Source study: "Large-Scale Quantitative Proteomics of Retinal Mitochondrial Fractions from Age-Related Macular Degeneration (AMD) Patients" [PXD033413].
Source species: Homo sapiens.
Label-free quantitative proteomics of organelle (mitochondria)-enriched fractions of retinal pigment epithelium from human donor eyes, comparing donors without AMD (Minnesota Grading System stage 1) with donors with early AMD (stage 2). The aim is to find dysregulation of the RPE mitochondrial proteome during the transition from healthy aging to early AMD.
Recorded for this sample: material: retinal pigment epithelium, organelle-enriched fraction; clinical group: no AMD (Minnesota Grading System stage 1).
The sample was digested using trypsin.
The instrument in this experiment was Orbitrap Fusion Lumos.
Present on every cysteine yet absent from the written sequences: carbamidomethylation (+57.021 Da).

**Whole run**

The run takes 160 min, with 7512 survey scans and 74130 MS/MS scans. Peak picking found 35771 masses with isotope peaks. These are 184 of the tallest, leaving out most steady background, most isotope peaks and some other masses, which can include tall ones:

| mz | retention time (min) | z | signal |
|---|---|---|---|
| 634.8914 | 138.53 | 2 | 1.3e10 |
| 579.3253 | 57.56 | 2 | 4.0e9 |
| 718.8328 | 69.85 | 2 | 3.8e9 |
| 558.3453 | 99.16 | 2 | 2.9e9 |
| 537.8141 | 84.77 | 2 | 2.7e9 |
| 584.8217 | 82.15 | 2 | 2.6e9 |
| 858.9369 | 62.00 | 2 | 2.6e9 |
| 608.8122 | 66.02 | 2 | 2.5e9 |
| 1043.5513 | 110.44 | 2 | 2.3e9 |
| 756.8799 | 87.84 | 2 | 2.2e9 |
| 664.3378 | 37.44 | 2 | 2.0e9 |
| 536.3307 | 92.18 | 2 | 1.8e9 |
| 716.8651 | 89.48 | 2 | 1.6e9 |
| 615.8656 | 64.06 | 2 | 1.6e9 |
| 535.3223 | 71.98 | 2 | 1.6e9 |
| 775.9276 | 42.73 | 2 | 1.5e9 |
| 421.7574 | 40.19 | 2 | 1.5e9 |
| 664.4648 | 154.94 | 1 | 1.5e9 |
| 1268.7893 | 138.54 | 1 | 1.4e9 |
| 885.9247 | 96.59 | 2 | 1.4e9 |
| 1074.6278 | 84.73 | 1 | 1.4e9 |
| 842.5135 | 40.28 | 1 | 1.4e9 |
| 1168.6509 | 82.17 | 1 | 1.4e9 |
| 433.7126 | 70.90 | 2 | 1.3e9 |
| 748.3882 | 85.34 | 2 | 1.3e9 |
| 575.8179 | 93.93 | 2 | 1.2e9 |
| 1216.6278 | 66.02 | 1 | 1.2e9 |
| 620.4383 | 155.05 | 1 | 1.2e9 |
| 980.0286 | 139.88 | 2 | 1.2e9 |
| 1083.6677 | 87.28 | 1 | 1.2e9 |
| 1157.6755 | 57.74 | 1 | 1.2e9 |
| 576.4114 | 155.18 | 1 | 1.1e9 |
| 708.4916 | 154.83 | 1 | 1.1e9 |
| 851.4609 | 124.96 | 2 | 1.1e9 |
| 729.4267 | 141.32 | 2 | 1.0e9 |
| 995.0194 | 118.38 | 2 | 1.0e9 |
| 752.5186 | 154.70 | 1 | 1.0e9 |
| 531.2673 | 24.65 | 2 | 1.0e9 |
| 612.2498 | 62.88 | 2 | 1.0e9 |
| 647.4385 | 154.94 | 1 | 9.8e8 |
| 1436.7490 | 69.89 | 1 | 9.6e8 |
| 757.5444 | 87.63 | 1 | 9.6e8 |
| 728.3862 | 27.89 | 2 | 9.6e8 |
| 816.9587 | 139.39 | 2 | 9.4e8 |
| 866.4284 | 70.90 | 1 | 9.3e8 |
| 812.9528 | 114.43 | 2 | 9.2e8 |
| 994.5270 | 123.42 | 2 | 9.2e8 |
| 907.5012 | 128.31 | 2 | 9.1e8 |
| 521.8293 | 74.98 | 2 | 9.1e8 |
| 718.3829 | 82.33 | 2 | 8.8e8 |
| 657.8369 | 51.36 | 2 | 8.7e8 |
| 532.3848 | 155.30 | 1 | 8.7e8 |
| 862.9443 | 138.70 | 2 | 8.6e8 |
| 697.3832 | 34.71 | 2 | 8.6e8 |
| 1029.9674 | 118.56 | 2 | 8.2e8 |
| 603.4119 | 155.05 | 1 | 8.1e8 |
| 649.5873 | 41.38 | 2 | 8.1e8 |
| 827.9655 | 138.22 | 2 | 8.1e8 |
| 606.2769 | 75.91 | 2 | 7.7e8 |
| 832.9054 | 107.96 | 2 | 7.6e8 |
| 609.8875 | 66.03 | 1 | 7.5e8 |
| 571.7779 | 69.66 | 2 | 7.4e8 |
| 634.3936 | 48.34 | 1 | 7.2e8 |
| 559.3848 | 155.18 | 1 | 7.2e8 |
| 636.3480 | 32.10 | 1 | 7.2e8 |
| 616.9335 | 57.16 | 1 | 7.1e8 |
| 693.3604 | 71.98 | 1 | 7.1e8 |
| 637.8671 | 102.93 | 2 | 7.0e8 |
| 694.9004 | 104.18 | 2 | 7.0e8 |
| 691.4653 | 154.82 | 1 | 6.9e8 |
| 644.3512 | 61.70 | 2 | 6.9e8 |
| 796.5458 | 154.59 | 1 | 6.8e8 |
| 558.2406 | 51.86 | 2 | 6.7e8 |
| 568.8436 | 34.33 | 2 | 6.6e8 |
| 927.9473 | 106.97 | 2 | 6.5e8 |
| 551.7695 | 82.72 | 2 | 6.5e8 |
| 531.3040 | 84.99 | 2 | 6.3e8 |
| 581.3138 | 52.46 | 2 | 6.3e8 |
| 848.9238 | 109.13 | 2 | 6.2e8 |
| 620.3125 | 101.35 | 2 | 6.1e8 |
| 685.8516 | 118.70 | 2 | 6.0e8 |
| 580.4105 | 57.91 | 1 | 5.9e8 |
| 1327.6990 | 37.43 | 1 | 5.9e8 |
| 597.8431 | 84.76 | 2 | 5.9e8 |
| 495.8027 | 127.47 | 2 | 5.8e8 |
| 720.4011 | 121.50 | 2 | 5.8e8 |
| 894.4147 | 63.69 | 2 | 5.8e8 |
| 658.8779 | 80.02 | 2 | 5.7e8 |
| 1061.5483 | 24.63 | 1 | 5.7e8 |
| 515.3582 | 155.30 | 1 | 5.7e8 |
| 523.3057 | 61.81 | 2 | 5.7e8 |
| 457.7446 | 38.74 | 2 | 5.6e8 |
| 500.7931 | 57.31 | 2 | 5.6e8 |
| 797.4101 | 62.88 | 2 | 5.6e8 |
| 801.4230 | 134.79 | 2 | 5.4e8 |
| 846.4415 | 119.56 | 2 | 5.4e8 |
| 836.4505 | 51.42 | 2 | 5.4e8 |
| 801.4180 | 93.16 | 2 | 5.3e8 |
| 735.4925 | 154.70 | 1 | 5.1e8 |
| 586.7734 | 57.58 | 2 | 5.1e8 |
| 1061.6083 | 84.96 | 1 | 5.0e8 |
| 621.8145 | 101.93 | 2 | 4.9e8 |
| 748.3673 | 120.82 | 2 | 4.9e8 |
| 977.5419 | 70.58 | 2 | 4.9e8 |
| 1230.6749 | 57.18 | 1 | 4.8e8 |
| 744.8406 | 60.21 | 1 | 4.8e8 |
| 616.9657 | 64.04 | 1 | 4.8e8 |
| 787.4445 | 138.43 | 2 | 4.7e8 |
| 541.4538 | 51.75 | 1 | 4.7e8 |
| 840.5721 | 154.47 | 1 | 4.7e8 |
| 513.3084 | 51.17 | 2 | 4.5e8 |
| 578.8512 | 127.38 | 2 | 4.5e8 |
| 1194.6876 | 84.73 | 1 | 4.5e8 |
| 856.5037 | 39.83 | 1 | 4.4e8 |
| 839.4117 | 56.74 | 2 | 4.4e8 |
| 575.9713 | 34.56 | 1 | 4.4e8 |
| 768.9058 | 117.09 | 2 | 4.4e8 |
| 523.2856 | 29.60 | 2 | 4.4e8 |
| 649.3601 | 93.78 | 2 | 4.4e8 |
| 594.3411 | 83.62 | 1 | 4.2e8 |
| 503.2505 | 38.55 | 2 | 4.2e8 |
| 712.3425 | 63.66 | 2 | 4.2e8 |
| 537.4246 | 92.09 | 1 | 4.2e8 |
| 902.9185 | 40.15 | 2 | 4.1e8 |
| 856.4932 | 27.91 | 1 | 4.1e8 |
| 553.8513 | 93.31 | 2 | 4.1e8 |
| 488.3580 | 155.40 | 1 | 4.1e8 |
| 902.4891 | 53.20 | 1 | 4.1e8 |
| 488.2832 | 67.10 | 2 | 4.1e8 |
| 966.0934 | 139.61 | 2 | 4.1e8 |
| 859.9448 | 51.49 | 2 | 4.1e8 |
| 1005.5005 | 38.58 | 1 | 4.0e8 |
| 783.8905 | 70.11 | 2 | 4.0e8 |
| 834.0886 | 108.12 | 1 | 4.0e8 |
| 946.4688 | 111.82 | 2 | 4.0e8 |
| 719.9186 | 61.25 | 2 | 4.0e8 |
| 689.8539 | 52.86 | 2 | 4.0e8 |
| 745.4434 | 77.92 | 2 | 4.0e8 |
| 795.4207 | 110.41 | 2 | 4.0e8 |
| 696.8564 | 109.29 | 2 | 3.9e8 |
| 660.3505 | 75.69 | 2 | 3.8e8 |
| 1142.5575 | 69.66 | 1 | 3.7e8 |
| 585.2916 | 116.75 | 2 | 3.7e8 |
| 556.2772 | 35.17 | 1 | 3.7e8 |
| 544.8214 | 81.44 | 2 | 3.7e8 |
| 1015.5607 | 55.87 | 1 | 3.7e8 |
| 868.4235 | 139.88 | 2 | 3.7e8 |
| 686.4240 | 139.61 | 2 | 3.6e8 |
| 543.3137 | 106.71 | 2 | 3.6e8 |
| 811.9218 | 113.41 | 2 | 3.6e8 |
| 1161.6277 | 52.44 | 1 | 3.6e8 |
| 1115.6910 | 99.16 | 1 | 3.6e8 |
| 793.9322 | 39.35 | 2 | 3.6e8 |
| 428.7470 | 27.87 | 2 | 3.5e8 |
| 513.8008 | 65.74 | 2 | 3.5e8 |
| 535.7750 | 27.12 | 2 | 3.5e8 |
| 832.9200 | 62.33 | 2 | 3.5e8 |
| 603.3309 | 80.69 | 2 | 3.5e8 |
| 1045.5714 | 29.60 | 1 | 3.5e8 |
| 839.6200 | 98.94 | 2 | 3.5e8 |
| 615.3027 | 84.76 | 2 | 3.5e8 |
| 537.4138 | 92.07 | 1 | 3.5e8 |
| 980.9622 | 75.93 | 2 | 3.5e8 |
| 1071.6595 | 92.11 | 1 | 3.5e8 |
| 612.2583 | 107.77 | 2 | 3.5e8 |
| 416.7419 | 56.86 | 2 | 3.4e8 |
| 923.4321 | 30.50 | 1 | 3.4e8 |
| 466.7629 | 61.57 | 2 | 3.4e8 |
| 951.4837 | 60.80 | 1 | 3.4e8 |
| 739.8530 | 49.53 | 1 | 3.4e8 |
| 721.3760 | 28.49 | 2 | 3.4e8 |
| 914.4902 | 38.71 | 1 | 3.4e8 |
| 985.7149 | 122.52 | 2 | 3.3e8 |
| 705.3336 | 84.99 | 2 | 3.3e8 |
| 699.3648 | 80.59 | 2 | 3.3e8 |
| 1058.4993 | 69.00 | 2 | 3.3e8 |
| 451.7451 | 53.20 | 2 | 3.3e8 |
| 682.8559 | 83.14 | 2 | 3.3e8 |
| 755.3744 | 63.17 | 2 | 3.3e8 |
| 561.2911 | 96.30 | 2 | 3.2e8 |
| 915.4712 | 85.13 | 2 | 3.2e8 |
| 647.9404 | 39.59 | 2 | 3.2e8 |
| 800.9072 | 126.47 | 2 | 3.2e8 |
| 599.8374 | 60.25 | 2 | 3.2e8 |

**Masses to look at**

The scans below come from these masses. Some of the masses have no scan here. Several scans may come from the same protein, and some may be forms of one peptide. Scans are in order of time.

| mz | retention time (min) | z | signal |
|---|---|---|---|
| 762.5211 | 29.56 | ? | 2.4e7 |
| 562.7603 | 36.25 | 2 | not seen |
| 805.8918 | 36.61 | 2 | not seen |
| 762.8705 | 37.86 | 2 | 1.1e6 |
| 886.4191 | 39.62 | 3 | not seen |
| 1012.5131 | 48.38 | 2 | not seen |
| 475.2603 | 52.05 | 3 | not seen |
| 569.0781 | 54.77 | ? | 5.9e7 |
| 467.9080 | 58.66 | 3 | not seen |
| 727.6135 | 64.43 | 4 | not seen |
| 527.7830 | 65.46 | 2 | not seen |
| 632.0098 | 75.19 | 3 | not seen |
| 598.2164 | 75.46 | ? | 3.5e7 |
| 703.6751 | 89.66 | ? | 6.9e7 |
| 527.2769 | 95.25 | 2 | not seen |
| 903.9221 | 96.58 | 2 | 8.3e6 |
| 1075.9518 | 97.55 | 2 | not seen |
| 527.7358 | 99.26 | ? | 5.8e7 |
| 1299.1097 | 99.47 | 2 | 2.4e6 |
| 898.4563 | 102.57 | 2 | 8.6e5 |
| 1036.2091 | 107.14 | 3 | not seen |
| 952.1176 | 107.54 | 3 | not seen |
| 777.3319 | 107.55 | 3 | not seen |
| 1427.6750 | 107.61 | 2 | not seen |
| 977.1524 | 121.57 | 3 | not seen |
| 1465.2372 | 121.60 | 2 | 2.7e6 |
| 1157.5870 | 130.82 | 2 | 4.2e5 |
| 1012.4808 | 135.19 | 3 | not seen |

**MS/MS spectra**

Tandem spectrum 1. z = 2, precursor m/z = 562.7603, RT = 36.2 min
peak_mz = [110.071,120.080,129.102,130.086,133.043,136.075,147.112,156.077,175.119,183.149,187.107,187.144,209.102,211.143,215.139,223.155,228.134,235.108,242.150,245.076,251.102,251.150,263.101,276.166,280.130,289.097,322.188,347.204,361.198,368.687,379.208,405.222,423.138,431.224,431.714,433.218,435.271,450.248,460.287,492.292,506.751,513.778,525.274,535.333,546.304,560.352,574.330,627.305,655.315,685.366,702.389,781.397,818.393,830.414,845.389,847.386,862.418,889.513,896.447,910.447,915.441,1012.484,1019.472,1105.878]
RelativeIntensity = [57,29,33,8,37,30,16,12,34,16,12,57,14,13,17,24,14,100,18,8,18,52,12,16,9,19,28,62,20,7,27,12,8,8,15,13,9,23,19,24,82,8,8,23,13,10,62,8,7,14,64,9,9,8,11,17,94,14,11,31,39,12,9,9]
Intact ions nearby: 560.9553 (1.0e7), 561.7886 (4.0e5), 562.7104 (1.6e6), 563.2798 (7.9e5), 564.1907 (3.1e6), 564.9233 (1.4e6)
First choice: DFCQNIATR (99%)
Annotated peaks: a2 = 235.108; y7 = 862.418; y6 = 702.389; y3 = 347.204; y5 = 574.330; immonium C(cam) = 133.043; y1 = 175.119; immonium F = 120.080; y4 = 460.287; y2 = 276.166; y7++ = 431.714; y6-NH3 = 685.366; b2 = 263.101; y7-NH3 = 845.389

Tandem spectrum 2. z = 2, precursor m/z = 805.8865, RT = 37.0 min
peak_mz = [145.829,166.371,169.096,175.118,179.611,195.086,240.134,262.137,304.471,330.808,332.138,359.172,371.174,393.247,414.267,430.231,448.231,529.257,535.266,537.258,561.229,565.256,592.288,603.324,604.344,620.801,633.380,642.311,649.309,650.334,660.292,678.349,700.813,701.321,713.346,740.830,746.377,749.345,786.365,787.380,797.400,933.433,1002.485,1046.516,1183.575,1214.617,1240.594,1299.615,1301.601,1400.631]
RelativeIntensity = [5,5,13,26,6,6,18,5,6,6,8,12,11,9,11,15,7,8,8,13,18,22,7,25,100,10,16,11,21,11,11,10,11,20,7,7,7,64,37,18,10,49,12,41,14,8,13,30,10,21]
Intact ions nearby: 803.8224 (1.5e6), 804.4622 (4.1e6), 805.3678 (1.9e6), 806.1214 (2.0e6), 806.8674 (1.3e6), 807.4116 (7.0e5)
First choice: LPCGHLFHNSCLR (99%)
Annotated peaks: y12++ = 749.345; y7 = 933.433; y8 = 1046.516; y6 = 786.365; y1 = 175.118; b5 = 565.256; y11 = 1400.631; y5 = 649.309; y9 = 1183.575; y10 = 1240.594; a5 = 537.258; y11++ = 700.813; b3 = 371.174; y10++ = 620.801; y4 = 535.266; y12-NH3++ = 740.830; y3 = 448.231; y9++ = 592.288; internal-GH = 195.086

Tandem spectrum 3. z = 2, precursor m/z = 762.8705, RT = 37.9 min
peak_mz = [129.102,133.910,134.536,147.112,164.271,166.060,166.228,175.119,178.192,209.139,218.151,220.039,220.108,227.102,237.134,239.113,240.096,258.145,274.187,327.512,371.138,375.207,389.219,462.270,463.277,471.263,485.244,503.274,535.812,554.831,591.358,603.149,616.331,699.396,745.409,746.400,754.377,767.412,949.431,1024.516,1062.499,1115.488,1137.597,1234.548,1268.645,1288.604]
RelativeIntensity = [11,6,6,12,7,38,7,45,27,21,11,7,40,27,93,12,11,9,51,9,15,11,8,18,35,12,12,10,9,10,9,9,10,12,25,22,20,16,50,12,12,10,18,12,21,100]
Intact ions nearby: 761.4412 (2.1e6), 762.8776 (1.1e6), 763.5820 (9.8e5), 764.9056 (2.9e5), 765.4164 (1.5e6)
First choice: VHPEIPESMSAEAK (90%)
Annotated peaks: y12 = 1288.604; b2 = 237.134; y9 = 949.431; a2 = 209.139; y1 = 147.112; y10 = 1062.499; y2 = 218.151; y1-H2O = 129.102

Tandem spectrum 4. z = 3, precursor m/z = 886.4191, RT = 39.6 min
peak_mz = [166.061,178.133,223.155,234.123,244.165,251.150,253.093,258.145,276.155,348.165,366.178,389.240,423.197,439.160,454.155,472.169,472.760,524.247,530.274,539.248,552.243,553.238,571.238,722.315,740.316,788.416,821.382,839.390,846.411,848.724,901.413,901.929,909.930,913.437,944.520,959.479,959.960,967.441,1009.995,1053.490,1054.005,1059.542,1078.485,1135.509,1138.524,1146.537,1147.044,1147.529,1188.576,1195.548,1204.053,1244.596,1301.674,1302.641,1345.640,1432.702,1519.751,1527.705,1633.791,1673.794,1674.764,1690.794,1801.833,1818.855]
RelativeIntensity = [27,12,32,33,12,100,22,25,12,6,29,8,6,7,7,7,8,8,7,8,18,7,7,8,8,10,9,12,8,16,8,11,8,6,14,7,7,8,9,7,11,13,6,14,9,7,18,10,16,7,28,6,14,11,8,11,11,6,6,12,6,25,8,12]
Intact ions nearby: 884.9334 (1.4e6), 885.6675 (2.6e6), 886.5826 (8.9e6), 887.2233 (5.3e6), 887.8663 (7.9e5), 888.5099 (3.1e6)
First choice: LHDGESTVQGNSMLEDRPTSNLEK (99%)
Annotated peaks: b2 = 251.150; a2 = 223.155; b3 = 366.178; y22++ = 1204.053; y15 = 1690.794; y2-H2O = 258.145; internal-HD = 253.093; y21++ isotope = 1147.044; b5 = 552.243; y23+++ = 848.724; y10 = 1188.576; y8 = 944.520; y11 = 1301.674; y9 = 1059.542; b8 = 839.390; y15-NH3 = 1673.794; y16 = 1818.855; y2 = 276.155; y12 = 1432.702; y13 = 1519.751; y7 = 788.416; b8-H2O = 821.382; b11 = 1138.524; y18++ = 1009.995; y16-NH3++ = 901.413; a5 = 524.247; y16++ = 909.930; y8++ = 472.760; y16-NH3 = 1801.833; b9 = 967.441; b7-H2O = 722.315; y3 = 389.240; b7 = 740.316; y22-NH3++ = 1195.548; y21++ = 1146.537; y17++ = 959.479; y9++ = 530.274; internal-HDGE = 439.160; y19++ = 1053.490; y14 = 1633.791; b4 = 423.197; b3-H2O = 348.165

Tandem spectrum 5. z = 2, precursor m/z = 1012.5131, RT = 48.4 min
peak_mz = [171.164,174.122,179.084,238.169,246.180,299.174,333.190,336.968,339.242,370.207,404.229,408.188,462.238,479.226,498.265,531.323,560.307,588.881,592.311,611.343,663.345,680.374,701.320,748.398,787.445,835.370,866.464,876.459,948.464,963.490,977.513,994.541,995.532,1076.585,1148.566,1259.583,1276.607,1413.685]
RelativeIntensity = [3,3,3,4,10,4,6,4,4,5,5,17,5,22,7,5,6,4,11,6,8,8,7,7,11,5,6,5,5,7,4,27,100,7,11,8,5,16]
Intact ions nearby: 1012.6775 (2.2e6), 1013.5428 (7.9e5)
First choice: VAAGAQIHQSLLCDNAEVK (99%)
Annotated peaks: y12 = 1413.685; y10 = 1148.566; y2 = 246.180; y11-NH3 = 1259.583; b11 = 1076.585; b10 = 963.490; b8 = 748.398; b6 = 498.265; y5 = 560.307; b7 = 611.343; y11 = 1276.607; y7 = 835.370; b9 = 876.459; b5 = 370.207; b4 = 299.174

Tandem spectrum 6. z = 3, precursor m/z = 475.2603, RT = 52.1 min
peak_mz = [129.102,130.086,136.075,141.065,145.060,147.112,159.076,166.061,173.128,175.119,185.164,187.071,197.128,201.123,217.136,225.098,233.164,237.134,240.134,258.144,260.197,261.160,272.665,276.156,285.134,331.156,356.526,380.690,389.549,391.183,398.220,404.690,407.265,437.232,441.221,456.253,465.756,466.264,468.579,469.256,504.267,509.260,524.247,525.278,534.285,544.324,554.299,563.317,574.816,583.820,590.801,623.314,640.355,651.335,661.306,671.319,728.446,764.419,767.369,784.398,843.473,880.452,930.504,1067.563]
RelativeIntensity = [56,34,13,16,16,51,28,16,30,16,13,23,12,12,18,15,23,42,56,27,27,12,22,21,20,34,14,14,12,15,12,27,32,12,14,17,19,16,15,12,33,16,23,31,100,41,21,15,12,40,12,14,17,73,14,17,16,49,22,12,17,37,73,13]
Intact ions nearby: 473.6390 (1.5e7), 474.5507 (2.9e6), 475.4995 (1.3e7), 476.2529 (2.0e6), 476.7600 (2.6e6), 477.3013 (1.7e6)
First choice: GSIVHSDALHFIK (99%)
Annotated peaks: y9++ = 534.285; y8 = 930.504; b3-H2O = 240.134; y1-H2O = 129.102; y1 = 147.112; internal-VH = 237.134; y4 = 544.324; y10++ = 583.820; b9 = 880.452; y1-NH3 = 130.086; y3 = 407.265; y9-H2O++ = 525.278; internal-SI-CO = 173.128; b3 = 258.144; y2 = 260.197; internal-FI-CO = 233.164; b8 = 767.369; y4++ = 272.665; internal-HF = 285.134; y8++ = 465.756; y12+++ = 456.253; y7 = 843.473; y11++ = 640.355; b10++ = 509.260; y6 = 728.446; b2 = 145.060; internal-HS = 225.098; y9 = 1067.563; y10+++ = 389.549; internal-LHF = 398.220; p-H2O+++ = 469.256; internal-SI = 201.123; y10-H2O++ = 574.816; internal-FI = 261.160
Another precursor seems to contribute: GEIFLDEK, 2+, precursor 475.74. Ions: b2 = 187.071; y2 = 276.156; y3 = 391.183; y4 = 504.267; y5 = 651.335; y6 = 764.419

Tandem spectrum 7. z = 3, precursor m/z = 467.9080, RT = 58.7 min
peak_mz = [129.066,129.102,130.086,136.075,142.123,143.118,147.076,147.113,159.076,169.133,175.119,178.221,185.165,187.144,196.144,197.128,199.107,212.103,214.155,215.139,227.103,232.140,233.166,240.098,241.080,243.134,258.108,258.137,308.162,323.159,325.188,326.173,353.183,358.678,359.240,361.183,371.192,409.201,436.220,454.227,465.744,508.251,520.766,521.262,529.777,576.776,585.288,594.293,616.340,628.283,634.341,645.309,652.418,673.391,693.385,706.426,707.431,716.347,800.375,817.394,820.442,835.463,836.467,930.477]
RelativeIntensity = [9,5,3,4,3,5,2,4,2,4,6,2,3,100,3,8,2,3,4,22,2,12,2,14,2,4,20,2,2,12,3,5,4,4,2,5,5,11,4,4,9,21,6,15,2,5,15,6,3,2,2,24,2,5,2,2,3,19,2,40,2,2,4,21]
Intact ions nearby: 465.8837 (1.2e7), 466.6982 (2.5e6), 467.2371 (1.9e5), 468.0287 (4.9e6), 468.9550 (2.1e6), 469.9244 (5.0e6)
First choice: TLEQITAHFEGR (99%)
Annotated peaks: a2 = 187.144; y7 = 817.394; y5 = 645.309; b2 = 215.139; y4 = 508.251; y8 = 930.477; internal-EQ = 258.108; y6 = 716.347; y10-H2O++ = 585.288; internal-EQ-H2O = 240.098; y5++ = 323.159; y2 = 232.140; y7++ = 409.201; y8++ = 465.744; b2-H2O = 197.128; y10++ = 594.293; y1 = 175.119; y9-H2O++ = 520.766; internal-LEQ = 371.192; y3 = 361.183; b3-H2O = 326.173; internal-LE = 243.134; y6++ = 358.678; b4-H2O = 454.227; internal-LEQ-H2O = 353.183; y9++ = 529.777; y7-NH3 = 800.375; y5-NH3 = 628.283

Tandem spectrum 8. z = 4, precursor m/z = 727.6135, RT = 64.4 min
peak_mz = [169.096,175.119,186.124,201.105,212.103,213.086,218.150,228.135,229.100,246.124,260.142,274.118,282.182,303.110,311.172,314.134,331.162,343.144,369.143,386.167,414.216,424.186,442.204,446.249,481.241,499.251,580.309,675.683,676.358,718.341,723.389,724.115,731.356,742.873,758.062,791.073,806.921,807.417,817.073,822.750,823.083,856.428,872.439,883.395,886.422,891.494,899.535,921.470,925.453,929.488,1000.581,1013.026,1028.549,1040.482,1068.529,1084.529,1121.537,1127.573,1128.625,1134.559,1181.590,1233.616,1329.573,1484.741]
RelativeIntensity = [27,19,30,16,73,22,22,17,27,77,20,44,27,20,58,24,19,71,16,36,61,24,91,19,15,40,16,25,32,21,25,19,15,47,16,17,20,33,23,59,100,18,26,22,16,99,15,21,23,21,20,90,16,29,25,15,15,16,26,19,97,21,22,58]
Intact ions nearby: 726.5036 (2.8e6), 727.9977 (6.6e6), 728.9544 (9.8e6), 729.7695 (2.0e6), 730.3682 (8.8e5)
First choice: MPNVPN(deam)TQPAIMKPTEEHPAYTQIAK (85%)
Annotated peaks: y22+++ isotope = 823.083; y8 = 891.494; b4 = 442.204; y18++ = 1013.026; b3 = 343.144; a4 = 414.216; y22+++ = 822.750; y13 = 1484.741; internal-PNV = 311.172; y13++ = 742.873; y14++ isotope = 807.417; internal-PAI = 282.182; b2 = 229.100; y15++ = 872.439; y19-NH3++ = 1068.529; y18+++ = 675.683; internal-PN(deam)T = 314.134; y2 = 218.150; b8 = 883.395; y22++ = 1233.616; y14++ = 806.921; y8++ = 446.249; y9 = 1028.549; y20++ = 1127.573; a2 = 201.105

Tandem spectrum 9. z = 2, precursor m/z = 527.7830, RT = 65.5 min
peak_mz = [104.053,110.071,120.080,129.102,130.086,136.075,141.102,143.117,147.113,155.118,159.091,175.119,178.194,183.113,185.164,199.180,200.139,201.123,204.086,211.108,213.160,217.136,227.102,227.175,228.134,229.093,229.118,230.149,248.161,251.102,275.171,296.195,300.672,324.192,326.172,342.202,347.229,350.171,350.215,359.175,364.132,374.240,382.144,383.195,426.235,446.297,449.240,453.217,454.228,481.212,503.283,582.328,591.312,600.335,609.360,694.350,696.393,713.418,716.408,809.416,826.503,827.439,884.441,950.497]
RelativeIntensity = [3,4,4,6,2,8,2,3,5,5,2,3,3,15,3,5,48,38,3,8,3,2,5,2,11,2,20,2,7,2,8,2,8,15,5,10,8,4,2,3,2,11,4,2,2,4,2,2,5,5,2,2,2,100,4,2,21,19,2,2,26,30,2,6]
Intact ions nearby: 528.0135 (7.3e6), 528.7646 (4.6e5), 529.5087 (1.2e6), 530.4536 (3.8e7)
First choice: NLMSYVVTK (99%)
Annotated peaks: a2 = 200.139; y7 = 827.439; y6 = 696.393; b2 = 228.134; immonium Y = 136.075; y3 = 347.229; b2-NH3 = 211.108; y2 = 248.161; y1-H2O = 129.102; y1 = 147.113; internal-MSYV = 481.212; y5 = 609.360; internal-MSY = 382.144; internal-SYV = 350.171; y4 = 446.297; immonium M = 104.053; b3 = 359.175; internal-SYVV = 449.240; y1-NH3 = 130.086; y7-H2O = 809.416; internal-MSY-H2O = 364.132; y2-H2O = 230.149
Another precursor seems to contribute: EVLLPEVGAK, 2+, precursor 527.81. Ions: b2 = 229.118; y3 = 275.171; b3 = 342.202; y4 = 374.240; y5 = 503.283; y6 = 600.335; y7 = 713.418; y8 = 826.503

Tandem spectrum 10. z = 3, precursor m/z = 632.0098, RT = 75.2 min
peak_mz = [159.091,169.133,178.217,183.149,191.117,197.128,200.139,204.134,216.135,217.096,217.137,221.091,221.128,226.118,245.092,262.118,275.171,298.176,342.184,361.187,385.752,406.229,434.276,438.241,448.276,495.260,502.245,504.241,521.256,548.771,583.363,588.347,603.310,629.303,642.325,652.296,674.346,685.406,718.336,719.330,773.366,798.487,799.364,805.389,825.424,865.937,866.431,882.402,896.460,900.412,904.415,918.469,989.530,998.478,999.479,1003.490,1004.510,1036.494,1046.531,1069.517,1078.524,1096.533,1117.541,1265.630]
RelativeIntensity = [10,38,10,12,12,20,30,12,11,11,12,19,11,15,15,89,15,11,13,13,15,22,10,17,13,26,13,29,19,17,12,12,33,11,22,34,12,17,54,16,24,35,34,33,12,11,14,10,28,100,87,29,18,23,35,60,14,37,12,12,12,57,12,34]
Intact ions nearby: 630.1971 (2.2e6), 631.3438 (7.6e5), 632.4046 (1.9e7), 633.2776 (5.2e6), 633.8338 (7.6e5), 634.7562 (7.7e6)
First choice: SKKPIMLPVTFMDGTTK (99%)
Annotated peaks: y8 = 900.412; y10 = 1096.533; y9 = 999.479; b7 = 798.487; y6 = 652.296; y7 = 799.364; y4 = 406.229; y5 = 521.256; y10++ = 548.771; b6 = 685.406; internal-PIM = 342.184; b8++ = 448.276; y10-H2O = 1078.524; internal-PVT = 298.176; b2 = 216.135; y8-H2O = 882.402
Another precursor seems to contribute: YGLSAHPVAPQMFGYAGK, 3+, precursor 631.98. Ions: y2 = 204.134; b2 = 221.091; y3 = 275.171; b6 = 629.303; y6 = 642.325; y7 = 773.366; b8 = 825.424; b9 = 896.460; y9 = 998.478; y10 = 1069.517; y12 = 1265.630

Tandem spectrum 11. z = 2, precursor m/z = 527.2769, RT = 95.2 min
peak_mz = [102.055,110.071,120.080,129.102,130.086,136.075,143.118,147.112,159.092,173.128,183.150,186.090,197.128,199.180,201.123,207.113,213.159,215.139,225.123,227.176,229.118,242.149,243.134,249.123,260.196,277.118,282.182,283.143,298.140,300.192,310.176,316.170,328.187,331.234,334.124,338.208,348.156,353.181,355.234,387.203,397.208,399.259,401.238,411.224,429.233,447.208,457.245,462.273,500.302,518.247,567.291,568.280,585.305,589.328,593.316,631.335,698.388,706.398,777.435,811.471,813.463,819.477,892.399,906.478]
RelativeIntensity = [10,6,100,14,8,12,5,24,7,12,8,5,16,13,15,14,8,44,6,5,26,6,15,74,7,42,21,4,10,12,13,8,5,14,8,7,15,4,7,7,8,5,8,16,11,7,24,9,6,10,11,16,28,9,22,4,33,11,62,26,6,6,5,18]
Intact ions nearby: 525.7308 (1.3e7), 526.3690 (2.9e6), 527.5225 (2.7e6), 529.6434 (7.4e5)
First choice: FEAIMMALK (99%)
Annotated peaks: immonium F = 120.080; a2 = 249.123; y7 = 777.435; b2 = 277.118; y1 = 147.112; y5 = 593.316; y8 = 906.478; b3 = 348.156; y3 = 331.234; y1-H2O = 129.102; y6 = 706.398; immonium E = 102.055; y4 = 462.273; y1-NH3 = 130.086; internal-MMA = 334.124; internal-AIM = 316.170; internal-AIMM = 447.208; y2 = 260.196

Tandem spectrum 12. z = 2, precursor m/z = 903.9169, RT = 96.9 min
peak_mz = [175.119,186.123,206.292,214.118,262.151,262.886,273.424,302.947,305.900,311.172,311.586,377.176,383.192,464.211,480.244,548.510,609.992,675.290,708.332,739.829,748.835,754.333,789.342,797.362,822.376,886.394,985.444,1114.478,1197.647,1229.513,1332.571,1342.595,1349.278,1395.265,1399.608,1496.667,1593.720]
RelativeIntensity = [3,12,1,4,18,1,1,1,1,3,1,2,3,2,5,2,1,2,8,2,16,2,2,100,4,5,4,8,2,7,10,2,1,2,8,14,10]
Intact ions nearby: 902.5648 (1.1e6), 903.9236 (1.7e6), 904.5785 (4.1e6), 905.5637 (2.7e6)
First choice: NVPPGLDEYNPFSDSR (99%)
Annotated peaks: y14++ = 797.362; y2 = 262.151; y13++ = 748.835; y13 = 1496.667; a2 = 186.123; y14 = 1593.720; y9 = 1114.478; y12 = 1399.608; y6 = 708.332; y10 = 1229.513; internal-PPGLD = 480.244; y7 = 822.376; b2 = 214.118; internal-PGLD = 383.192; y1 = 175.119; b3 = 311.172; y11 = 1342.595; y4 = 464.211; y13-H2O++ = 739.829; y3 = 377.176

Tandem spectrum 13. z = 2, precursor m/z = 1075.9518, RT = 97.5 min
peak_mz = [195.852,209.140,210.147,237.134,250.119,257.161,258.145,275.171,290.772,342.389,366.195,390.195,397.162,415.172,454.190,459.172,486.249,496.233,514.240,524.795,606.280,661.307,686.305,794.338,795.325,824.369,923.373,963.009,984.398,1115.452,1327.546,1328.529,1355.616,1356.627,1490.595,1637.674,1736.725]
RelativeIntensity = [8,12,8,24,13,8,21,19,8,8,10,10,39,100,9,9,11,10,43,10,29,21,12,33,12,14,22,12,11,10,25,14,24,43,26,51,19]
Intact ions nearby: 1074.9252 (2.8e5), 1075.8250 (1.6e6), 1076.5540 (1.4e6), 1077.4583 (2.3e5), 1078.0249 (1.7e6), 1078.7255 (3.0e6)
First choice: NYHVFYCMLEGMSEDQK (99%)
Annotated peaks: b3 = 415.172; y13 = 1637.674; b4 = 514.240; b3-H2O = 397.162; y7 = 794.338; y5 = 606.280; y12 = 1490.595; y11 = 1327.546; internal-HV = 237.134; y8 = 923.373; b5 = 661.307; y2-NH3 = 258.145; y14 = 1736.725; y2 = 275.171; b6 = 824.369; a2 = 250.119; internal-HV-CO = 209.140; b7 = 984.398; a4 = 486.249; b8 = 1115.452; y3 = 390.195; b4-H2O = 496.233; y2-H2O = 257.161

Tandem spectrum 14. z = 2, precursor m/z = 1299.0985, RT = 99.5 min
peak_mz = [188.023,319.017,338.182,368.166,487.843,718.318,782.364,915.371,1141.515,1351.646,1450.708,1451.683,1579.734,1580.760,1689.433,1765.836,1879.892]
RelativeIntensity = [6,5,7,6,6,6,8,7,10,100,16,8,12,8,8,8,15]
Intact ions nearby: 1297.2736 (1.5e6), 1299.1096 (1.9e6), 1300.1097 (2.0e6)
First choice: SATCAQVNWEVPLSNGTDVTEYR (90%)
Annotated peaks: y12 = 1351.646; y13 = 1450.708; y16 = 1879.892; y14 = 1579.734; y10 = 1141.515; y15 = 1765.836; y6 = 782.364; y2 = 338.182; b7 = 718.318

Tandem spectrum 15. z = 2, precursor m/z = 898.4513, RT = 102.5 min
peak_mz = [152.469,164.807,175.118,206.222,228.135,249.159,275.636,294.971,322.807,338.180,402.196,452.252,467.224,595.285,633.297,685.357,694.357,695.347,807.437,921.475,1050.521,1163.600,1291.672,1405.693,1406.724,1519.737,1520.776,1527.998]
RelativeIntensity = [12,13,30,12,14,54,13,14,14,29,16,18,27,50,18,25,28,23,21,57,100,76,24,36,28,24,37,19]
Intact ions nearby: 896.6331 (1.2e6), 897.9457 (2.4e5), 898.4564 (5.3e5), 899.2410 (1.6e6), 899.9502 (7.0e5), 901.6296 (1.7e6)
First choice: YINNQLENLVQEYR (99%)
Annotated peaks: y8 = 1050.521; y9 = 1163.600; y7 = 921.475; a2 = 249.159; y4 = 595.285; y11 = 1405.693; y1 = 175.118; y2 = 338.180; y5 = 694.357; y3 = 467.224; y10 = 1291.672; y12 = 1519.737; y6 = 807.437; b5 = 633.297; internal-IN = 228.135

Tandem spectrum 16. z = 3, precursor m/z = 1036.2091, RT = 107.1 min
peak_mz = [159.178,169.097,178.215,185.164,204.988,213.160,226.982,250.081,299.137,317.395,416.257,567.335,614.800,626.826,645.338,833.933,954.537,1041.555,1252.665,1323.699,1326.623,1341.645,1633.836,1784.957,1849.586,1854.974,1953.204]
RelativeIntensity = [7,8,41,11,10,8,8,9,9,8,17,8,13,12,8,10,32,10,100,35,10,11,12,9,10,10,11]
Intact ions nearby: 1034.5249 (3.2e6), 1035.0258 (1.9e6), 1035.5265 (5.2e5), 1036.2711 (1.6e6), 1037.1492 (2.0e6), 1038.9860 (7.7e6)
First choice: LVQSTDGYAGHVIIETVAPNSPAAIADLQR (60%)
Annotated peaks: y12 = 1252.665; y13 = 1323.699; y9 = 954.537; y3 = 416.257; b12++ = 614.800; y12++ = 626.826; a2 = 185.164; y10 = 1041.555; b16-H2O++ = 833.933; b18 = 1854.974; internal-PNS = 299.137; b2 = 213.160; internal-AP = 169.097

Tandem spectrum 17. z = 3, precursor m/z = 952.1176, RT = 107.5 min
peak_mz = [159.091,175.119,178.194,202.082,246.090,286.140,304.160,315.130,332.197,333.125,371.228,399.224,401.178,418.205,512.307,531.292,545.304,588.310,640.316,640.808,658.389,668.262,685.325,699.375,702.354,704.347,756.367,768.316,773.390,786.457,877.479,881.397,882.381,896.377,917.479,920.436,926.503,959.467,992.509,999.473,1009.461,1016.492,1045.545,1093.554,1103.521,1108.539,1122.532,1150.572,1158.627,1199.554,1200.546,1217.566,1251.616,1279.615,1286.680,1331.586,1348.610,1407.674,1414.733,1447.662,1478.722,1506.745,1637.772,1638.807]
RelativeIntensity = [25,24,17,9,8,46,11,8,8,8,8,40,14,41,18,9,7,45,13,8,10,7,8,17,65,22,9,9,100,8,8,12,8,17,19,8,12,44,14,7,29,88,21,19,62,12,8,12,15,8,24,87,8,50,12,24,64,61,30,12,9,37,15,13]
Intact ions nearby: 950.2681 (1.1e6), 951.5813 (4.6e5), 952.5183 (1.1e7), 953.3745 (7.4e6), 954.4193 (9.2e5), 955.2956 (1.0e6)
First choice: GDLIILDHDTGEQVMNSGWANGINER (99%)
Annotated peaks: y7 = 773.390; y9 = 1016.492; y11 = 1217.566; y6 = 702.354; y12 = 1348.610; y10 = 1103.521; b13 = 1407.674; b12 = 1279.615; b3 = 286.140; y5 = 588.310; y8 = 959.467; y3 = 418.205; b4 = 399.224; b14 = 1506.745; immonium W = 159.091; y11-NH3 = 1200.546; y1 = 175.119; y12-NH3 = 1331.586; b13++ = 704.347; b10 = 1093.554; b5 = 512.307; b15 = 1637.772; y3-NH3 = 401.178; b9 = 992.509; b12++ = 640.316; y16++ = 881.397; y13 = 1447.662; b11 = 1150.572; y2 = 304.160; internal-NS = 202.082; y4 = 531.292; y7-NH3 = 756.367; a12 = 1251.616; a4 = 371.228; internal-MNS = 333.125; internal-MN = 246.090; y6-NH3 = 685.325; y11-H2O = 1199.554; internal-GEQ = 315.130; b8 = 877.479; y9-NH3 = 999.473
Another precursor seems to contribute: AFLASPEYVNLPINGNGK, 2+, precursor 952.50. Ions: b3 = 332.197; y7 = 699.375; y9 = 926.503; y13 = 1414.733

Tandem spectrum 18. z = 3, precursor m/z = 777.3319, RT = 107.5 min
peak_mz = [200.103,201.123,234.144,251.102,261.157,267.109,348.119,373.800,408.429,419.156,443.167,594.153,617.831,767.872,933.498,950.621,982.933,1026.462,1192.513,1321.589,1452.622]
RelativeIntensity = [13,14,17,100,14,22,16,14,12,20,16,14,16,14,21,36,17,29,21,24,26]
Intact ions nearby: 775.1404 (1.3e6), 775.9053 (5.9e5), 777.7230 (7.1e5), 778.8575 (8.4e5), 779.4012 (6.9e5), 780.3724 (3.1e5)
First choice: DYSAAQELMEDEMKEYYSK (90%)
Annotated peaks: a2 = 251.102; y17++ = 1026.462; y11 = 1452.622; y9 = 1192.513; b4-H2O = 419.156; y2 = 234.144; y16++ = 982.933; b3-H2O = 348.119; internal-AQ = 200.103

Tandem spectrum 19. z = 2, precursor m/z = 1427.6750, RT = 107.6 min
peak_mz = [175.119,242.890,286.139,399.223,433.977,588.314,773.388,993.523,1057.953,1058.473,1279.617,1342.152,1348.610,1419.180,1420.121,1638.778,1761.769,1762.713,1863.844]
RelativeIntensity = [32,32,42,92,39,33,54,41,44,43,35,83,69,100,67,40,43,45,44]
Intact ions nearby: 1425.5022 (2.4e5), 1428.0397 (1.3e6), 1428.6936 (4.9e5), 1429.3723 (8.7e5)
Same neutral mass as scan 17, in a different charge state and at about the same time. The peaks in common include scan 17's b3, b4, b12, y1, y5, y7 and y12.
First choice: GDLIILDHDTGEQVMNSGWANGINER (90%)
Annotated peaks: p-NH3++ = 1419.180; b4 = 399.223; y12 = 1348.610; y7 = 773.388; y19++ = 1057.953; y16 = 1761.769; b3 = 286.139; b12 = 1279.617; y5 = 588.314; y1 = 175.119

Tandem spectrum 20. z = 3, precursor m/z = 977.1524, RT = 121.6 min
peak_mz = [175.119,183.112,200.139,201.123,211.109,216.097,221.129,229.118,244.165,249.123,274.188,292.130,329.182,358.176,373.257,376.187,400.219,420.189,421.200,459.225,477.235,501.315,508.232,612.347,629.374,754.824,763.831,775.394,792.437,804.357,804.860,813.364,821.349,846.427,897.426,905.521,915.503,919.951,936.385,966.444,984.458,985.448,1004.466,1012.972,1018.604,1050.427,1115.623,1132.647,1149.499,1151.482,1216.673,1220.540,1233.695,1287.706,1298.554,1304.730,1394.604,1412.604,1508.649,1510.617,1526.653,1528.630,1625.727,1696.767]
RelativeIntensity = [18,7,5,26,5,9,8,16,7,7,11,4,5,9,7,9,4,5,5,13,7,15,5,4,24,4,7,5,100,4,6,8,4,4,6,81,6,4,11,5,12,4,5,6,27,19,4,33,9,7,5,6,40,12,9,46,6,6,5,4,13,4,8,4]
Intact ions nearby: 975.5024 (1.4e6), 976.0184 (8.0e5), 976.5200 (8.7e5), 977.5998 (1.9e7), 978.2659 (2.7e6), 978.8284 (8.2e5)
First choice: EVFTPWHSPSEDNVATNLIYQQVVR (99%)
Annotated peaks: y6 = 792.437; y7 = 905.521; y11 = 1304.730; y10 = 1233.695; y9 = 1132.647; y8 = 1018.604; a2 = 201.123; y5 = 629.374; y1 = 175.119; b2 = 229.118; y4 = 501.315; b13 = 1526.653; b4-H2O = 459.225; y11-NH3 = 1287.706; b8 = 984.458; y2 = 274.188; b3 = 376.187; b3-H2O = 358.176; internal-TN = 216.097; internal-FT-CO = 221.129; b14 = 1625.727; b14++ = 813.364; internal-FT = 249.123; b4 = 477.235; b13++ = 763.831; y3 = 373.257; b14-NH3++ = 804.860; b18++ = 1012.972; b12 = 1412.604; b12-H2O = 1394.604; b7 = 897.426; b13-H2O = 1508.649; y10-NH3 = 1216.673; internal-PWHS = 508.232; b8-H2O = 966.444; b18-NH3++ = 1004.466; internal-YQQ = 420.189; internal-PWH = 421.200; internal-TNL = 329.182; b2-H2O = 211.109; b15 = 1696.767; b14-H2O++ = 804.357; internal-ATNL = 400.219; b13-H2O++ = 754.824; y5-NH3 = 612.347; internal-YQ = 292.130; y9-NH3 = 1115.623

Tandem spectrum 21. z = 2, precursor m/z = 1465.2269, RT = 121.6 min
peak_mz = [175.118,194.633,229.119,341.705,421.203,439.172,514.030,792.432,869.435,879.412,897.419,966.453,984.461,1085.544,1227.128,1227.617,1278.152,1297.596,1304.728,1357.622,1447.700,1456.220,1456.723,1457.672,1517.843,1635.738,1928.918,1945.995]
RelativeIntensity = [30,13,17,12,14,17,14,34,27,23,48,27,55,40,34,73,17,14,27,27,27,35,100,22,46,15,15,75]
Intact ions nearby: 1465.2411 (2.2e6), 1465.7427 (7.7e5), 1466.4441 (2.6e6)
The same neutral mass as scan 20, at another charge and at about the same time. Recurring here: scan 20's b2, b7, b8, y1, y6 and y11.
First choice: EVFTPWHSPSEDNVATNLIYQQVVR (90%)
Annotated peaks: p-NH3++ = 1456.723; y17 = 1945.995; b8 = 984.461; b7 = 897.419; y13 = 1517.843; y19++ = 1085.544; p-H2O++ = 1456.220; y6 = 792.432; y21++ = 1227.128; y1 = 175.118; a7 = 869.435; b8-H2O = 966.453; y11 = 1304.728; b7-H2O = 879.412; b2 = 229.119; b11 = 1297.596

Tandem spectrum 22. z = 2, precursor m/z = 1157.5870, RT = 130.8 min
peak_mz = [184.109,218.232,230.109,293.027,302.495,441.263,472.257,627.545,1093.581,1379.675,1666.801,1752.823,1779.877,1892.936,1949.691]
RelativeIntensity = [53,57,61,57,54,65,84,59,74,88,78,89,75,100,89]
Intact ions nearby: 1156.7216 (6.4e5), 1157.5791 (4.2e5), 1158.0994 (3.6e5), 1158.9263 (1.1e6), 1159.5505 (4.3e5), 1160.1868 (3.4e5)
First choice: SRLDGFPEEFSISSNIIQFK (60%)
Annotated peaks: b17 = 1892.936; b4 = 472.257; b15 = 1666.801; b16 = 1779.877

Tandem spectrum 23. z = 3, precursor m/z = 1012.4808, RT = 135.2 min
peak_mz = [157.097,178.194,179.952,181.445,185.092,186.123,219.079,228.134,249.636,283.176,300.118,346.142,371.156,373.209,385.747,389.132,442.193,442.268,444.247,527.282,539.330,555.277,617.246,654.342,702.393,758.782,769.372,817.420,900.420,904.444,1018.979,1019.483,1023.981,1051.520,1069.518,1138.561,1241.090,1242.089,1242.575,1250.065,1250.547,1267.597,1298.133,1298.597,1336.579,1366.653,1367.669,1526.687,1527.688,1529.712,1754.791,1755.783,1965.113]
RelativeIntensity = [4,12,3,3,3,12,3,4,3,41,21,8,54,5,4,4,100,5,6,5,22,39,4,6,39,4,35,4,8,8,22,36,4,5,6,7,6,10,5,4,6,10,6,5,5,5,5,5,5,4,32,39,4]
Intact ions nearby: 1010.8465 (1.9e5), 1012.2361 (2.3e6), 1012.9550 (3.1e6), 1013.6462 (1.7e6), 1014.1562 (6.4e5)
First choice: not identified

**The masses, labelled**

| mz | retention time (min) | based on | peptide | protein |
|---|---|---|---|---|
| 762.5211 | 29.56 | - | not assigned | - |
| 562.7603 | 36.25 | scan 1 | DFCQNIATR | MYO7A |
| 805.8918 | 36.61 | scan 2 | LPCGHLFHNSCLR | AMFR |
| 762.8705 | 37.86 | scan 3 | VHPEIPESMSAEAK | MAP3K5 |
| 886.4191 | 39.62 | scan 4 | LHDGESTVQGNSMLEDRPTSNLEK | MYO7A |
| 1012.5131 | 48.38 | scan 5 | VAAGAQIHQSLLCDNAEVK | EIF2B5 |
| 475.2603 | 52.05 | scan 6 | GSIVHSDALHFIK | KCTD4 |
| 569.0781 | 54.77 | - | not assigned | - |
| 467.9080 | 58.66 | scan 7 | TLEQITAHFEGR | SLC2A8 |
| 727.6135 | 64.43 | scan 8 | MPNVPN(deam)TQPAIMKPTEEHPAYTQIAK | SCAMP1 |
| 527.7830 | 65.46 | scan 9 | NLMSYVVTK | LETMD1 |
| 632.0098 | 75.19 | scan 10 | SKKPIMLPVTFMDGTTK | MYO7A |
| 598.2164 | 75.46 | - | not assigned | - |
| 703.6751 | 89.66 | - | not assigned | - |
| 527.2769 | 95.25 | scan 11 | FEAIMMALK | KCTD4 |
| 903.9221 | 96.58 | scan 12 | NVPPGLDEYNPFSDSR | SCAMP1 |
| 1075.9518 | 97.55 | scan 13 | NYHVFYCMLEGMSEDQK | MYO7A |
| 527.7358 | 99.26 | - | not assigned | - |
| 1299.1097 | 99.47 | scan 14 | SATCAQVNWEVPLSNGTDVTEYR | FNDC3A |
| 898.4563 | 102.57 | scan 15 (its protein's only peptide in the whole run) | YINNQLENLVQEYR | IFT57 (rests on one peptide) |
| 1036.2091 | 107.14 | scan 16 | LVQSTDGYAGHVIIETVAPNSPAAIADLQR (uncertain) | PDZD8, if the peptide is right |
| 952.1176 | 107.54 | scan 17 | GDLIILDHDTGEQVMNSGWANGINER | MYO7A |
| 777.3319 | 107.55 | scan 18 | DYSAAQELMEDEMKEYYSK | TDRD7 |
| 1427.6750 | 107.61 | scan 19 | GDLIILDHDTGEQVMNSGWANGINER | MYO7A |
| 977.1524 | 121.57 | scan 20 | EVFTPWHSPSEDNVATNLIYQQVVR | MYO7A |
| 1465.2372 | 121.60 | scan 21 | EVFTPWHSPSEDNVATNLIYQQVVR | MYO7A |
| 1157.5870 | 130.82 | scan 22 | SRLDGFPEEFSISSNIIQFK (uncertain) | KCTD4, if the peptide is right |
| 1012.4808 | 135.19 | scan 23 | not assigned | - |

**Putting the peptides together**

- Scans 1, 4, 10, 13, 17, 19, 20 and 21: 6 peptides of Unconventional myosin-VIIa (MYO7A, Q13402). These scans cover residues 251-267, 1130-1153, 1254-1270, 1349-1373, 1630-1655 and 1926-1934 of its 2215 residues.
- Scans 6 and 11: 2 peptides of BTB/POZ domain-containing protein KCTD4 (KCTD4, Q8WVF5). These scans cover residues 225-233 and 247-259 of its 259 residues. Scan 22 may belong here too.
- Scans 8 and 12: 2 peptides of Secretory carrier-associated membrane protein 1 (SCAMP1, O15126). These scans cover residues 29-44 and 53-78 of its 338 residues.